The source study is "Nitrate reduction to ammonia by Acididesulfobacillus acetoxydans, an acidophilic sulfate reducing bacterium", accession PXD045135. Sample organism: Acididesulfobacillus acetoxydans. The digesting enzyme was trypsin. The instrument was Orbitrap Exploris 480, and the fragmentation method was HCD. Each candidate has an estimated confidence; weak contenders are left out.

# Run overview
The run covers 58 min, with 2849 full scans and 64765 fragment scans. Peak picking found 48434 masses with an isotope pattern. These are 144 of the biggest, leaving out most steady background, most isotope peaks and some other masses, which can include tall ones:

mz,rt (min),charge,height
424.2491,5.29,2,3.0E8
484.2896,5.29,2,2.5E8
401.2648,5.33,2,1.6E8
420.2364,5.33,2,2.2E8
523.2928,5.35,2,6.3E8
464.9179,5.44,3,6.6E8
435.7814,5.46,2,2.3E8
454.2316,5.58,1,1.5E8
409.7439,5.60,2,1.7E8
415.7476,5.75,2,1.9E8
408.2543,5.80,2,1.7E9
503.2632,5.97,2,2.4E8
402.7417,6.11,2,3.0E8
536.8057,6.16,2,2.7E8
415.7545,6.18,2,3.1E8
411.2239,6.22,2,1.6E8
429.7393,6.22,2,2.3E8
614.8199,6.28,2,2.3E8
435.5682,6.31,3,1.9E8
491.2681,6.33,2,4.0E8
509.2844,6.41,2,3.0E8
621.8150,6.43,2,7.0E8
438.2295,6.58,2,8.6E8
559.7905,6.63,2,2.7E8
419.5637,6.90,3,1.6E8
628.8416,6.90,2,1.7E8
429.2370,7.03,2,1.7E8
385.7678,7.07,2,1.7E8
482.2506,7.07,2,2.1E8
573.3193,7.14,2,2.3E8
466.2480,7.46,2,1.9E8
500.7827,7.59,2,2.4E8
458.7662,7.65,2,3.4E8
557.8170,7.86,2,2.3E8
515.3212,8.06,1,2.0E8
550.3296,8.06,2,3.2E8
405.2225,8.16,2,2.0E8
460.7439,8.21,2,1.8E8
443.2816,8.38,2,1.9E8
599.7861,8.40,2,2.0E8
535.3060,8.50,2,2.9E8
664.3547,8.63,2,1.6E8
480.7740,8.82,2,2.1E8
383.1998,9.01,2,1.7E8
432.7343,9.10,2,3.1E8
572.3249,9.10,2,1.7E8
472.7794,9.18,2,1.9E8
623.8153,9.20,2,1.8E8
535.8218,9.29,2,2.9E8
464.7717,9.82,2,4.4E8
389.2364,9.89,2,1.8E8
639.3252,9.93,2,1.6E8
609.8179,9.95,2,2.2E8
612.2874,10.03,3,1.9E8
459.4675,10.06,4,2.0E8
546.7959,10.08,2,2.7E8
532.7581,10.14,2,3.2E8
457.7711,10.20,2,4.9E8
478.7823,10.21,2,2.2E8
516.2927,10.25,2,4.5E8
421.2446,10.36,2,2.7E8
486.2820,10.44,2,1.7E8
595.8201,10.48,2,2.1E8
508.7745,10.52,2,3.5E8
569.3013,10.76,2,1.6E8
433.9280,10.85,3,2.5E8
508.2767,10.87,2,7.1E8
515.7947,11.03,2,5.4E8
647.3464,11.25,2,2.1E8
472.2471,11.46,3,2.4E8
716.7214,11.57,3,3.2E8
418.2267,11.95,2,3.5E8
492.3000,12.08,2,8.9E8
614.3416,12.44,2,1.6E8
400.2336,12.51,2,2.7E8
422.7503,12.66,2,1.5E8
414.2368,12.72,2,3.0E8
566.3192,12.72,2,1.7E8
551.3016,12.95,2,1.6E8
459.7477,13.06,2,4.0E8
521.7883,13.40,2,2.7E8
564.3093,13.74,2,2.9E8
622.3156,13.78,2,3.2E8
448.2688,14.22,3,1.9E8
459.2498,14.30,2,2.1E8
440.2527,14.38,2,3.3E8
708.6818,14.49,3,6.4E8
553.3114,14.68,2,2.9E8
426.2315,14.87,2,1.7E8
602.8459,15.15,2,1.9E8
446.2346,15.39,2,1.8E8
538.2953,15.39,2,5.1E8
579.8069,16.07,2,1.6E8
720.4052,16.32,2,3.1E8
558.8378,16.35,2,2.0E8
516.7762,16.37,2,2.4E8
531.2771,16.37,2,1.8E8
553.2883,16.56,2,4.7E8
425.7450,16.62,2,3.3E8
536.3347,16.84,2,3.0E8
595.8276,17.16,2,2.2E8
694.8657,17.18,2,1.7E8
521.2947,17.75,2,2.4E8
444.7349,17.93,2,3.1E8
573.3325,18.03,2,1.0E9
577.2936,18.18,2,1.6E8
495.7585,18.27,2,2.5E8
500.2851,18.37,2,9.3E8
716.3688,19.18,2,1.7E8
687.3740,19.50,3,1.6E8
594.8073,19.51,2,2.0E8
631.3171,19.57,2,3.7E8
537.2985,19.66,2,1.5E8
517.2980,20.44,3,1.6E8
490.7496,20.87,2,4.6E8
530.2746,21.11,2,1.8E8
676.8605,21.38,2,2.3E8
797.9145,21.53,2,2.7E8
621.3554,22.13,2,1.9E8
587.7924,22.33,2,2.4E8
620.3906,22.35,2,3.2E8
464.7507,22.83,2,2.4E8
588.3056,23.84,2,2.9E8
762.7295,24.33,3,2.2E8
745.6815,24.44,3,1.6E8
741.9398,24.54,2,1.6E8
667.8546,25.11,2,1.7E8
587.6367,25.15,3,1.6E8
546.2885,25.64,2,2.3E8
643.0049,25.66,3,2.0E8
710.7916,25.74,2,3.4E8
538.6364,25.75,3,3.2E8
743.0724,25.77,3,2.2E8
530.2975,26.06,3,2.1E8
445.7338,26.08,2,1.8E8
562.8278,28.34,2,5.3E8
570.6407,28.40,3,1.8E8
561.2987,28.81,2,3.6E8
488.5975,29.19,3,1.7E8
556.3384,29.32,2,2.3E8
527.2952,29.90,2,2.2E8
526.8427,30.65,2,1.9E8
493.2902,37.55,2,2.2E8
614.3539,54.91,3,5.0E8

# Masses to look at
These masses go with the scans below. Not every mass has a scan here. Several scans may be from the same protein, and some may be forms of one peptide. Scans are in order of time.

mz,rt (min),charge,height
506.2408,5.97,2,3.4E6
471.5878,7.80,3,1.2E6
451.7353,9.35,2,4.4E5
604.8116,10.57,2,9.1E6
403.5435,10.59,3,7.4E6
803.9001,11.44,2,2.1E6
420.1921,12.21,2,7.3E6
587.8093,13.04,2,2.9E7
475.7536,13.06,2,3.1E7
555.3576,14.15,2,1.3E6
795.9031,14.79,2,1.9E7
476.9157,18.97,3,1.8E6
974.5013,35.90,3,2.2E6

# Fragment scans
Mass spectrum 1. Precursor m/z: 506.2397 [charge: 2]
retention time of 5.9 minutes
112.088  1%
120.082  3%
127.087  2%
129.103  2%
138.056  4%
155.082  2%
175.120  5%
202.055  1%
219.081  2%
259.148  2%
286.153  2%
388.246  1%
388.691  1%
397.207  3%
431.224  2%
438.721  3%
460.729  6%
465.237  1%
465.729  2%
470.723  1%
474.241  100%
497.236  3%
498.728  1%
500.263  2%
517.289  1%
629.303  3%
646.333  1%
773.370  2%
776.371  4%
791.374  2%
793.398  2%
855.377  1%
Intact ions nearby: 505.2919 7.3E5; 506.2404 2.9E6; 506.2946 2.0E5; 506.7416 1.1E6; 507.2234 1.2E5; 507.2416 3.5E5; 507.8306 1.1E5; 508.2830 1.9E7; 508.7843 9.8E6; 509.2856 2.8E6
Peak identities: 175.12 -> y1, 388.25 -> y3, 517.29 -> y4, 259.15 -> y4++, 646.33 -> y5, 793.40 -> y6, 397.21 -> y6++, 470.72 -> y7++, 219.08 -> b2, 500.26 -> y4-NH3, 629.30 -> y5-NH3, 776.37 -> y6-NH3, 388.69 -> y6-NH3++, 438.72 -> y7-CH4SO++, 155.08 -> b2-CH4SO, 773.37 -> b7-CH4SO, 474.24 -> parent-CH4SO++, 497.24 -> parent-H2O++, 112.09 -> imm. R-NH3, 120.08 -> imm. F
Match: AM(ox)FEEGRR, confident
Protein: Aminotransferase (DEACI_0575, A0A8S0WNT7)

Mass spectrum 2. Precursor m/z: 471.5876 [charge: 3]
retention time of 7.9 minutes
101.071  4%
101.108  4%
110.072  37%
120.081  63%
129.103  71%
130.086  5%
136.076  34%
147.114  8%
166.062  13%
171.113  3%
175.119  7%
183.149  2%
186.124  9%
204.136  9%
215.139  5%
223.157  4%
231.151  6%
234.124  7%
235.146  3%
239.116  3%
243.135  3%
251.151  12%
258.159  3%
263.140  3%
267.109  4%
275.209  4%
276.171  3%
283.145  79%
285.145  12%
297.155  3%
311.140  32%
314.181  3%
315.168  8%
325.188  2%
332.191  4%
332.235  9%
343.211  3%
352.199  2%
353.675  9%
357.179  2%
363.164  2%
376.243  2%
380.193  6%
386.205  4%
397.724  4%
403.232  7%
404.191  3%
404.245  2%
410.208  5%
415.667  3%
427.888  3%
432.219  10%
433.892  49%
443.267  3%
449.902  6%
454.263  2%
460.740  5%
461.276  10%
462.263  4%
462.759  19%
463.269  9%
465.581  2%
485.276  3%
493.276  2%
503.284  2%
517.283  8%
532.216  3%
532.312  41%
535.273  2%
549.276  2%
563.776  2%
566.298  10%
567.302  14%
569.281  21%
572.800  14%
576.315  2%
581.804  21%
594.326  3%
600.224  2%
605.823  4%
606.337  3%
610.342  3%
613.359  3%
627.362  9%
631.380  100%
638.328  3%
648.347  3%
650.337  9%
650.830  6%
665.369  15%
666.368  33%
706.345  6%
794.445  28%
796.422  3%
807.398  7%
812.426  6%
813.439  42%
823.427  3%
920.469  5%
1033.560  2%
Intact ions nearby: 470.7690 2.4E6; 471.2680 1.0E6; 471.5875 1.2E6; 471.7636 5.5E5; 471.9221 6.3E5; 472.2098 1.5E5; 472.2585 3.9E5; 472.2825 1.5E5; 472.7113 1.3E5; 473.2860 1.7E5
Peak identities: 175.12 -> y1, 432.22 -> y3, 569.28 -> y4, 285.15 -> y4++, 706.35 -> y5, 353.68 -> y5++, 807.40 -> y6, 404.19 -> y6++, 920.47 -> y7, 460.74 -> y7++, 1033.56 -> y8, 517.28 -> y8++, 581.80 -> y9++, 650.34 -> y10++, 433.89 -> y10+++, 251.15 -> b2, 380.19 -> b3, 493.28 -> b4, 572.80 -> y9-H2O++, 223.16 -> a2, 352.20 -> a3, 465.58 -> parent-H2O+++, 101.07 -> imm. Q, 110.07 -> imm. H
Match: IHELLTHHQER, confident
Protein: Beta-lactamase domain-containing protein (DEACI_1881, A0A8S0W320)

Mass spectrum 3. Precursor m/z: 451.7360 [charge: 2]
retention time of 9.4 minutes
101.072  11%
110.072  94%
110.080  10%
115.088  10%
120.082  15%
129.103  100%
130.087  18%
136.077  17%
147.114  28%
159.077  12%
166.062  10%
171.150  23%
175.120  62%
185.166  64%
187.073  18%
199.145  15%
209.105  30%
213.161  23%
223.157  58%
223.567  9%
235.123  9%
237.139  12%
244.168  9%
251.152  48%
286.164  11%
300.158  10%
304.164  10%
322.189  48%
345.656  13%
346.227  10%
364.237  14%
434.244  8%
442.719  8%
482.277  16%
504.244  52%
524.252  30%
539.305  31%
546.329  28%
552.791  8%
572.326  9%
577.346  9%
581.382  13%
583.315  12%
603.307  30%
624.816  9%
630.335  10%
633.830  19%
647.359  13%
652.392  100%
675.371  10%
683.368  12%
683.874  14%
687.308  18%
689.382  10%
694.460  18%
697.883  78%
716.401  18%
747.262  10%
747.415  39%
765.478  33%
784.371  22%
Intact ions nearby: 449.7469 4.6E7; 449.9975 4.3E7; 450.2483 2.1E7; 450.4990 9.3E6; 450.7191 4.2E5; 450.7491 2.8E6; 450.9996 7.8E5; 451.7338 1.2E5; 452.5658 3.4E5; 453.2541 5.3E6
Peak identities: 175.12 -> y1, 304.16 -> y2, 504.24 -> y4, 716.40 -> y6, 187.07 -> b2, 300.16 -> b3, 159.08 -> a2
Match: GELVAEER, fairly confident
Protein: Beta-lactamase domain-containing protein (DEACI_1881, A0A8S0W320)

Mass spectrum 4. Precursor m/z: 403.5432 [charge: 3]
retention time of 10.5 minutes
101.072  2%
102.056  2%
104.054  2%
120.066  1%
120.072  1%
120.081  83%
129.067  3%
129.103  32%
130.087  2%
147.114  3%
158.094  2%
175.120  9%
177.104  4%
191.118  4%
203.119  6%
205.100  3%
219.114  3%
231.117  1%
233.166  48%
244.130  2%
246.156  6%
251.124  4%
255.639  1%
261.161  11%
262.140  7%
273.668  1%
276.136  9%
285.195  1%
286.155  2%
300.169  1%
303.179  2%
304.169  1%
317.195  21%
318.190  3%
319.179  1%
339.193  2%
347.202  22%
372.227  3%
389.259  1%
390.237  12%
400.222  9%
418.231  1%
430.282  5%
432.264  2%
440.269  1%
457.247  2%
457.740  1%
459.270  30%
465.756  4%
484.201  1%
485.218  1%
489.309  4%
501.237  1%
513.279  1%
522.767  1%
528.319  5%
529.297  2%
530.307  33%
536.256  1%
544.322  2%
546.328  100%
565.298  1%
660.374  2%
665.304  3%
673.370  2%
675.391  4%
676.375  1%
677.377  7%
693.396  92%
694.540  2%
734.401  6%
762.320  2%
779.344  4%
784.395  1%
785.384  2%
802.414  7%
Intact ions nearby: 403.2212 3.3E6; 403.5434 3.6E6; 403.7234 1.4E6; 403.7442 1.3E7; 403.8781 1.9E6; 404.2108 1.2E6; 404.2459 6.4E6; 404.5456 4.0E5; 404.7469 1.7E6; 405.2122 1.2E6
Peak identities: 175.12 -> y1, 246.16 -> y2, 317.20 -> y3, 430.28 -> y4, 544.32 -> y5, 673.37 -> y6, 802.41 -> y7, 465.76 -> y8++, 536.26 -> b4, 665.30 -> b5, 779.34 -> b6, 158.09 -> y1-NH3, 300.17 -> y3-NH3, 784.40 -> y7-H2O, 785.38 -> y7-NH3, 457.25 -> y8-NH3++, 522.77 -> y9-NH3++, 762.32 -> b6-NH3, 251.12 -> a2, 501.24 -> int KEEN, 102.06 -> imm. E, 104.05 -> imm. M, 120.08 -> imm. F
Match: FMKEENIAAR, confident
Protein: Beta-lactamase domain-containing protein (DEACI_1881, A0A8S0W320)
Probably mixed in: IFGVKDK, charge 2, m/z 403.74; its peaks: 147.11 -> y1, 261.16 -> b2, 262.14 -> y2, 390.24 -> y3, 489.31 -> y4, 546.33 -> y5, 660.37 -> b6, 693.40 -> y6

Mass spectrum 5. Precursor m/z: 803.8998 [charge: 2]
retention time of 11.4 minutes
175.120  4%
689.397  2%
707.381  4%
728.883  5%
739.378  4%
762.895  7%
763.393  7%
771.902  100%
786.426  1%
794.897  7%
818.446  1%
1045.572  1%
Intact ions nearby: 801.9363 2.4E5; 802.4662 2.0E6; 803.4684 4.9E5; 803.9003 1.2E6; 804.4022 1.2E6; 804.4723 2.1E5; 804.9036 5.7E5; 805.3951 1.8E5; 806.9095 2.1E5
Peak identities: 175.12 -> y1, 689.40 -> y6, 818.45 -> y7, 1045.57 -> y9, 739.38 -> y12++, 707.38 -> y12-CH4SO++, 771.90 -> parent-CH4SO++, 794.90 -> parent-H2O++
Match: EM(ox)REQVENSSLIR, fairly confident
Protein: Aminotransferase (DEACI_0575, A0A8S0WNT7)

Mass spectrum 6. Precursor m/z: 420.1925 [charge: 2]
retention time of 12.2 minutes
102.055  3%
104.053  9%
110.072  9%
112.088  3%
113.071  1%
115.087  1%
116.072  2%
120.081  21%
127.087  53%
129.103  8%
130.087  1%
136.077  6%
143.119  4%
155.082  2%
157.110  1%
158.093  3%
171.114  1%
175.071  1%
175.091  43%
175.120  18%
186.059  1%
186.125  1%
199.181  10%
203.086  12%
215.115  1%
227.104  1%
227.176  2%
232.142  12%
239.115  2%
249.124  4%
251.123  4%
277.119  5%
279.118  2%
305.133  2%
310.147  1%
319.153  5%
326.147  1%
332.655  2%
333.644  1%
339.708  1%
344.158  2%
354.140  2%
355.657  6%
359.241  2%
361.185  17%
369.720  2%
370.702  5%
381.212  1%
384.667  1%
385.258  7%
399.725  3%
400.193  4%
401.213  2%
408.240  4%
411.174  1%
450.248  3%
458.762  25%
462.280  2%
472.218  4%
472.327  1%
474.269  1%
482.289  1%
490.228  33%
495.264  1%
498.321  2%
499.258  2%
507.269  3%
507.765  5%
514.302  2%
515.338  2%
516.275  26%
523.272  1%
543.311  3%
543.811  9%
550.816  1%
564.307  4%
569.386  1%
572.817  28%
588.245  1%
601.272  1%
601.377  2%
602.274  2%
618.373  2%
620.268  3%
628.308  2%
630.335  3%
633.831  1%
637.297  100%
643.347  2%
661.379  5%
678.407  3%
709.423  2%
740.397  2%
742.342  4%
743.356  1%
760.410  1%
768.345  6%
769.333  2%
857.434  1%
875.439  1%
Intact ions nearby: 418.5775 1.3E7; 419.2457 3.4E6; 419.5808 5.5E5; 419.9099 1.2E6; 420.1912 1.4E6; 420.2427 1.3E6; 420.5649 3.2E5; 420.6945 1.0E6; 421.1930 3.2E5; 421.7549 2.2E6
Peak identities: 175.12 -> y1, 232.14 -> y2, 361.19 -> y3, 490.23 -> y4, 637.30 -> y5, 319.15 -> y5++, 768.35 -> y6, 203.09 -> b2, 157.11 -> y1-H2O, 158.09 -> y1-NH3, 215.12 -> y2-NH3, 344.16 -> y3-NH3, 472.22 -> y4-H2O, 620.27 -> y5-NH3, 310.15 -> y5-H2O++, 175.09 -> a2, 249.12 -> int FE-CO, 251.12 -> int MF-CO, 277.12 -> int FE, 279.12 -> int MF, 102.06 -> imm. E, 104.05 -> imm. M, 112.09 -> imm. R-NH3, 120.08 -> imm. F
Match: AMFEEGR, confident
Protein: Aminotransferase (DEACI_0575, A0A8S0WNT7)

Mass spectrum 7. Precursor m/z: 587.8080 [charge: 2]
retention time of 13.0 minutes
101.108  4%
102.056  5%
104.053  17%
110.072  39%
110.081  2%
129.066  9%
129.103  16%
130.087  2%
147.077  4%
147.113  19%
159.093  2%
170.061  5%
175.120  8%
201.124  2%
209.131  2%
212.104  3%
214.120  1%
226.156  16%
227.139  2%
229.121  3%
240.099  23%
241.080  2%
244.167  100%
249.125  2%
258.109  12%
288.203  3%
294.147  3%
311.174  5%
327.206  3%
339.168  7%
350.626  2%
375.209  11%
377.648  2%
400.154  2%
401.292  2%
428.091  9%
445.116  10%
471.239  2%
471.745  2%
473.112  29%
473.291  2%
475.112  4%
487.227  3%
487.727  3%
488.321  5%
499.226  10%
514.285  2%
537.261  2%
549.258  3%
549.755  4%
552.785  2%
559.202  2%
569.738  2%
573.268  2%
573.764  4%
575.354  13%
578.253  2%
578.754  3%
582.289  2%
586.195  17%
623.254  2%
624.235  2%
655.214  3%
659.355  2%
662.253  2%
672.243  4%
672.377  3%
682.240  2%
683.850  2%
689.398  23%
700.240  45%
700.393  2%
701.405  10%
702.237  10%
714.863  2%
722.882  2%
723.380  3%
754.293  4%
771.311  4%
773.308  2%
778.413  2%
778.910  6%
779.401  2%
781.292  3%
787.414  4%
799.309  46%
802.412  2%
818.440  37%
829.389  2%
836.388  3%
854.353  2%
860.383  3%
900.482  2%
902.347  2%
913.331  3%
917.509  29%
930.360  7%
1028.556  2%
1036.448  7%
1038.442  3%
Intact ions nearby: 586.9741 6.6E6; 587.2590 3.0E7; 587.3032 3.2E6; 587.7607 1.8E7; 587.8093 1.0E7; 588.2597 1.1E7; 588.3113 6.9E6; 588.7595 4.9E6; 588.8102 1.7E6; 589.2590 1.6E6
Against scan 5, the neutral mass is about 432.18 Da lighter. Recurring here: that scan's y1, y6 and y7.
Peak identities: 175.12 -> y1, 288.20 -> y2, 401.29 -> y3, 488.32 -> y4, 575.35 -> y5, 689.40 -> y6, 818.44 -> y7, 917.51 -> y8, 258.11 -> b2, 672.38 -> y6-NH3, 900.48 -> y8-NH3, 514.29 -> y9-H2O++, 240.10 -> b2-H2O, 241.08 -> b2-NH3, 339.17 -> b3-H2O, 102.06 -> a1
Match: EQVENSSLIR, confident
Protein: Aminotransferase (DEACI_0575, A0A8S0WNT7)

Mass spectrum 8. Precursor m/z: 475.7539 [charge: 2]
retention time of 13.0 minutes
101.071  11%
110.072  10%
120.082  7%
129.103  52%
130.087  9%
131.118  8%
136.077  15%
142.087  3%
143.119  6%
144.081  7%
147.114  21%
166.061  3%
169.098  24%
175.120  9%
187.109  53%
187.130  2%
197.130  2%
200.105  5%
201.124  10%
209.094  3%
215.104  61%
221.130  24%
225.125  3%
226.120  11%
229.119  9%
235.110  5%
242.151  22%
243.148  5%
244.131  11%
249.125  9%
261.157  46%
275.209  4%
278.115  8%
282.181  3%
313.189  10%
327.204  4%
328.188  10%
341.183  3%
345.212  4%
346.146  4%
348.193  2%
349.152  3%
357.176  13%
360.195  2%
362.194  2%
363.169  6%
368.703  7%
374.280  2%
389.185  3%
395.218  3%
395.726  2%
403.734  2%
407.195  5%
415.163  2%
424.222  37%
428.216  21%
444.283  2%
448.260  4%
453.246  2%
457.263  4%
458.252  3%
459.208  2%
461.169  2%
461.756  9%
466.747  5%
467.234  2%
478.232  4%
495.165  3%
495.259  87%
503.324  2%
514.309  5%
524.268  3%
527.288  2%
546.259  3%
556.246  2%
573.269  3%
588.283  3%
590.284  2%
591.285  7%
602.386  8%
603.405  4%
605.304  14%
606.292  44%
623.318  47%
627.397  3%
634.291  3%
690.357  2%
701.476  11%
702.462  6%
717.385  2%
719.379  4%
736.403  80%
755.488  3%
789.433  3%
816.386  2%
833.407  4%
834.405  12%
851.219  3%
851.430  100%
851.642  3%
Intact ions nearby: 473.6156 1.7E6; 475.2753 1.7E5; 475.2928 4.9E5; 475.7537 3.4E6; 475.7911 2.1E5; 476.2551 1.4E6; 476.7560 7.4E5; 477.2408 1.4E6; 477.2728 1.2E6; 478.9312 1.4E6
Peak identities: 147.11 -> y1, 261.16 -> y2, 424.22 -> y3, 495.26 -> y4, 623.32 -> y5, 736.40 -> y6, 368.70 -> y6++, 851.43 -> y7, 215.10 -> b2, 328.19 -> b3, 527.29 -> b5, 129.10 -> y1-H2O, 130.09 -> y1-NH3, 243.15 -> y2-H2O, 244.13 -> y2-NH3, 407.20 -> y3-NH3, 478.23 -> y4-NH3, 606.29 -> y5-NH3, 719.38 -> y6-NH3, 360.20 -> y6-NH3++, 834.41 -> y7-NH3, 187.11 -> a2, 466.75 -> parent-H2O++, 200.11 -> int QA, 201.12 -> int DL-CO, 229.12 -> int DL, 235.11 -> int AY, 242.15 -> int LQ, 278.12 -> int YN, 313.19 -> int LQA, 349.15 -> int AYN, 357.18 -> int DLQ, 363.17 -> int QAY, 428.22 -> int DLQA, 101.07 -> imm. Q, 136.08 -> imm. Y
Match: VDLQAYNK, confident
Protein: Aminotransferase (DEACI_0575, A0A8S0WNT7)
Probably mixed in: TFVVEVKK, charge 2, m/z 475.29; its peaks: 249.13 -> b2, 275.21 -> y2, 348.19 -> b3, 374.28 -> y3, 503.32 -> y4, 602.39 -> y5

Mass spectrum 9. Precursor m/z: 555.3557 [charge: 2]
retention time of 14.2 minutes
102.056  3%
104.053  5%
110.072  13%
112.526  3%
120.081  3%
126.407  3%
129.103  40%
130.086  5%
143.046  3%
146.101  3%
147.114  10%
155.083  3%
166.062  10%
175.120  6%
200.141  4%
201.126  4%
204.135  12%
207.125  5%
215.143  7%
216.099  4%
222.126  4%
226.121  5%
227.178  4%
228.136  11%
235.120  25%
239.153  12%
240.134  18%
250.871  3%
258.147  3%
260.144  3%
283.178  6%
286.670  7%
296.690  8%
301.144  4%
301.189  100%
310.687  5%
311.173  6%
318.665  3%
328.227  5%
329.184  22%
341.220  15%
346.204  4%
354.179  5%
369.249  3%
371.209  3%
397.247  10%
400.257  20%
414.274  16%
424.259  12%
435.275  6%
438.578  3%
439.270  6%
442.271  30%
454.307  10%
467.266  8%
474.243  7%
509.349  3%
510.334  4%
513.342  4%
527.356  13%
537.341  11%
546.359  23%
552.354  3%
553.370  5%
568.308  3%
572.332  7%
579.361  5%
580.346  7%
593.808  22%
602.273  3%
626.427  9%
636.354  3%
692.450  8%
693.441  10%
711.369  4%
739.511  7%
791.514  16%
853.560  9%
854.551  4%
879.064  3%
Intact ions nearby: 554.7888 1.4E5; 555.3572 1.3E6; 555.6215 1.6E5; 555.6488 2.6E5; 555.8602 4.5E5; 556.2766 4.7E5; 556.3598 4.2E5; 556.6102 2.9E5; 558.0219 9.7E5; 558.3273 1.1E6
Peak identities: 147.11 -> y1, 204.14 -> y2, 301.19 -> y3, 400.26 -> y4, 513.34 -> y5, 626.43 -> y6, 739.51 -> y7, 853.56 -> y8, 371.21 -> b3, 129.10 -> y1-H2O, 130.09 -> y1-NH3, 283.18 -> y3-H2O, 239.15 -> b2-H2O, 240.13 -> b2-NH3, 354.18 -> b3-NH3, 467.27 -> b4-NH3, 579.36 -> b5-H2O, 580.35 -> b5-NH3, 692.45 -> b6-H2O, 791.51 -> b7-H2O, 546.36 -> parent-H2O++, 341.22 -> int NIL, 454.31 -> int NILI
Match: QKNILIVPGK, fairly confident
Protein: Aminotransferase (DEACI_0575, A0A8S0WNT7)

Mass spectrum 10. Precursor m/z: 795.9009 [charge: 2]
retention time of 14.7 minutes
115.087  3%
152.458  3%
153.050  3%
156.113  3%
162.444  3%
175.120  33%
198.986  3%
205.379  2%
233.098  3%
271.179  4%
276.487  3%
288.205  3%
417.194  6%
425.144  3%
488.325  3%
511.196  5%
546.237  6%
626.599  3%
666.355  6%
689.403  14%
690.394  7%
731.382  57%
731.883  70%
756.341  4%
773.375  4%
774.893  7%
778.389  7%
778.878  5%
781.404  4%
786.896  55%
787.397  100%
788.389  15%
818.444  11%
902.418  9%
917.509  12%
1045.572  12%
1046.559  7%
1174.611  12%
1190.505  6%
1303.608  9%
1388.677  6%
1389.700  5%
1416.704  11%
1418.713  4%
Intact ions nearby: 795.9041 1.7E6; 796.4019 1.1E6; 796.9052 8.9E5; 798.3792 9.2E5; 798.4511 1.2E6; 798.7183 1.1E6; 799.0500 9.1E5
Against scan 5, the neutral mass is about 16.00 Da lighter. The peaks in common include scan 5's y1, y6, y7 and y9. Moved by the same mass, divided by the ion's charge: that scan's y12++ to 731.38.
Peak identities: 175.12 -> y1, 288.21 -> y2, 488.33 -> y4, 689.40 -> y6, 818.44 -> y7, 917.51 -> y8, 1045.57 -> y9, 1174.61 -> y10, 731.38 -> y12++, 417.19 -> b3, 546.24 -> b4, 773.38 -> b6, 902.42 -> b7, 1190.51 -> b10, 1303.61 -> b11, 1416.70 -> b12, 271.18 -> y2-NH3, 756.34 -> b6-NH3, 233.10 -> a2, 786.90 -> parent-H2O++, 787.40 -> parent-NH3++, 731.88 -> y12++ isotope
Match: EMREQVENSSLIR, confident
Protein: Aminotransferase (DEACI_0575, A0A8S0WNT7)

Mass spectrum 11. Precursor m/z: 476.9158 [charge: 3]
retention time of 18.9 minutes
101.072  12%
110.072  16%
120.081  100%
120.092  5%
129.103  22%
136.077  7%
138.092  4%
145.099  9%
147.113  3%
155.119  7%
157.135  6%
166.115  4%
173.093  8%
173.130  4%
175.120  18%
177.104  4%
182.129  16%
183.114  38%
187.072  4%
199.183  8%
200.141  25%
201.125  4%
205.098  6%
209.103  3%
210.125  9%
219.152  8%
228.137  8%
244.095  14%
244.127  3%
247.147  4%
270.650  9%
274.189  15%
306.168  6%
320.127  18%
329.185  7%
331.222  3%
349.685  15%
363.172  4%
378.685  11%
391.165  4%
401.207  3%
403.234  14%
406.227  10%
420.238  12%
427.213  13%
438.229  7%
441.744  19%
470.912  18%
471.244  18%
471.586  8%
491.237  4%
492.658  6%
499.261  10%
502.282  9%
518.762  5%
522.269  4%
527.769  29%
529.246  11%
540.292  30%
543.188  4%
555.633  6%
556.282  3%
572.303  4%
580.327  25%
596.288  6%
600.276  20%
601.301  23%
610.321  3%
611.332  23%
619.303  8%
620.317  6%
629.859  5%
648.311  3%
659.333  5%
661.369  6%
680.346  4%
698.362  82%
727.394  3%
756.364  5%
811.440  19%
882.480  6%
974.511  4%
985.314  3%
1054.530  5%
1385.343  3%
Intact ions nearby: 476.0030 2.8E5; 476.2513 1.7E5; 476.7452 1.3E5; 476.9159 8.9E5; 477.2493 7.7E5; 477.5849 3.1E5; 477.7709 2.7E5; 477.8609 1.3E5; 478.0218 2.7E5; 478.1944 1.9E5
Peak identities: 175.12 -> y1, 274.19 -> y2, 403.23 -> y3, 540.29 -> y4, 270.65 -> y4++, 611.33 -> y5, 306.17 -> y5++, 698.36 -> y6, 349.69 -> y6++, 811.44 -> y7, 406.23 -> y7++, 882.48 -> y8, 441.74 -> y8++, 499.26 -> y9++, 1054.53 -> y10, 527.77 -> y10++, 601.30 -> y11++, 401.21 -> y11+++, 228.14 -> b2, 680.35 -> y6-H2O, 518.76 -> y10-H2O++, 210.13 -> b2-H2O, 529.25 -> b5-H2O, 600.28 -> b6-H2O, 619.30 -> b12-NH3++, 101.07 -> a1, 200.14 -> a2, 470.91 -> parent-H2O+++, 471.24 -> parent-NH3+++, 173.13 -> int LS-CO, 177.10 -> int FG-CO, 183.11 -> int LS-H2O, 187.07 -> int DA, 201.13 -> int LS, 205.10 -> int FG, 209.10 -> int AH, 219.15 -> int VF-CO, 244.10 -> int GDA, 247.15 -> int VF, 320.13 -> int FGD, 391.17 -> int FGDA, 110.07 -> imm. H, 120.08 -> imm. F
Match: QVFGDALSAHEVR, confident
Protein: Beta-lactamase domain-containing protein (DEACI_1881, A0A8S0W320)

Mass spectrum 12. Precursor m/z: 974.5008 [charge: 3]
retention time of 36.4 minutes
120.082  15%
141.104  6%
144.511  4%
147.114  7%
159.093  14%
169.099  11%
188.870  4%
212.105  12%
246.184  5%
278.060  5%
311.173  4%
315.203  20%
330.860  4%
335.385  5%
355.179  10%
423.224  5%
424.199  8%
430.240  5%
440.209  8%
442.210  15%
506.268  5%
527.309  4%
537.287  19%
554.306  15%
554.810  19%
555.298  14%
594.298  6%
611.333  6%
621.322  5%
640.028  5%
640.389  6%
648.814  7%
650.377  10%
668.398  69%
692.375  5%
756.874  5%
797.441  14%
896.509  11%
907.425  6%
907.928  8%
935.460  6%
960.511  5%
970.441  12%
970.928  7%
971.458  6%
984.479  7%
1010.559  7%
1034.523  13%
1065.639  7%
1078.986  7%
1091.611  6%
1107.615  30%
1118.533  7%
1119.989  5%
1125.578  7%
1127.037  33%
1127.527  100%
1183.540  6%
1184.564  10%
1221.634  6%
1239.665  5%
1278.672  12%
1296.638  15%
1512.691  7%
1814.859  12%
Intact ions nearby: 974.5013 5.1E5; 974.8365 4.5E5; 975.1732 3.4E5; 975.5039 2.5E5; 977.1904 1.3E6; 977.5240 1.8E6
Peak identities: 147.11 -> y1, 246.18 -> y2, 668.40 -> y6, 797.44 -> y7, 896.51 -> y8, 1010.56 -> y9, 1107.62 -> y10, 554.31 -> y10++, 1221.63 -> y11, 611.33 -> y11++, 1278.67 -> y12, 311.17 -> b6++, 692.38 -> b7, 935.46 -> b9, 1034.52 -> b10, 1296.64 -> b12, 648.81 -> b12++, 1814.86 -> b17, 907.93 -> b17++, 1127.53 -> b21++, 650.38 -> y6-H2O, 1512.69 -> b14-H2O, 756.87 -> b14-H2O++, 1118.53 -> b21-H2O++, 212.11 -> int NP, 423.22 -> int VEPP, 120.08 -> imm. F, 554.81 -> y10++ isotope
Match: LAEIHGAENVFDFSLGNPNVEPPVEVK, confident
Protein: Aminotransferase (DEACI_0575, A0A8S0WNT7)

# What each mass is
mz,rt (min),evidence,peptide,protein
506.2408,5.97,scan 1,AM(ox)FEEGRR,Aminotransferase (A0A8S0WNT7)
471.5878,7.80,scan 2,IHELLTHHQER,Beta-lactamase domain-containing protein (A0A8S0W320)
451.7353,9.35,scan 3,GELVAEER,Beta-lactamase domain-containing protein (A0A8S0W320)
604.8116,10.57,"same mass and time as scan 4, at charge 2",FMKEENIAAR,Beta-lactamase domain-containing protein (A0A8S0W320)
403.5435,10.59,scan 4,FMKEENIAAR,Beta-lactamase domain-containing protein (A0A8S0W320)
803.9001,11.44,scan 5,EM(ox)REQVENSSLIR,Aminotransferase (A0A8S0WNT7)
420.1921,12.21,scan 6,AMFEEGR,Aminotransferase (A0A8S0WNT7)
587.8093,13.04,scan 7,EQVENSSLIR,Aminotransferase (A0A8S0WNT7)
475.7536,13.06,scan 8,VDLQAYNK,Aminotransferase (A0A8S0WNT7)
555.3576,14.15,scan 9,QKNILIVPGK,Aminotransferase (A0A8S0WNT7)
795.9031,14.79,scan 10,EMREQVENSSLIR,Aminotransferase (A0A8S0WNT7)
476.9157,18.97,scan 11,QVFGDALSAHEVR,Beta-lactamase domain-containing protein (A0A8S0W320)
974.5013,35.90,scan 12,LAEIHGAENVFDFSLGNPNVEPPVEVK,Aminotransferase (A0A8S0WNT7)

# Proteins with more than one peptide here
- Scans 1, 5, 6, 7, 8, 9, 10 and 12: 7 peptides of Aminotransferase (DEACI_0575, A0A8S0WNT7). These scans cover residues 5-52, 301-308 and 351-360 of its 394 residues.
- Scans 2, 3, 4 and 11: 4 peptides of Beta-lactamase domain-containing protein (DEACI_1881, A0A8S0W320). These scans cover residues 53-62, 247-257, 277-289 and 306-313 of its 323 residues.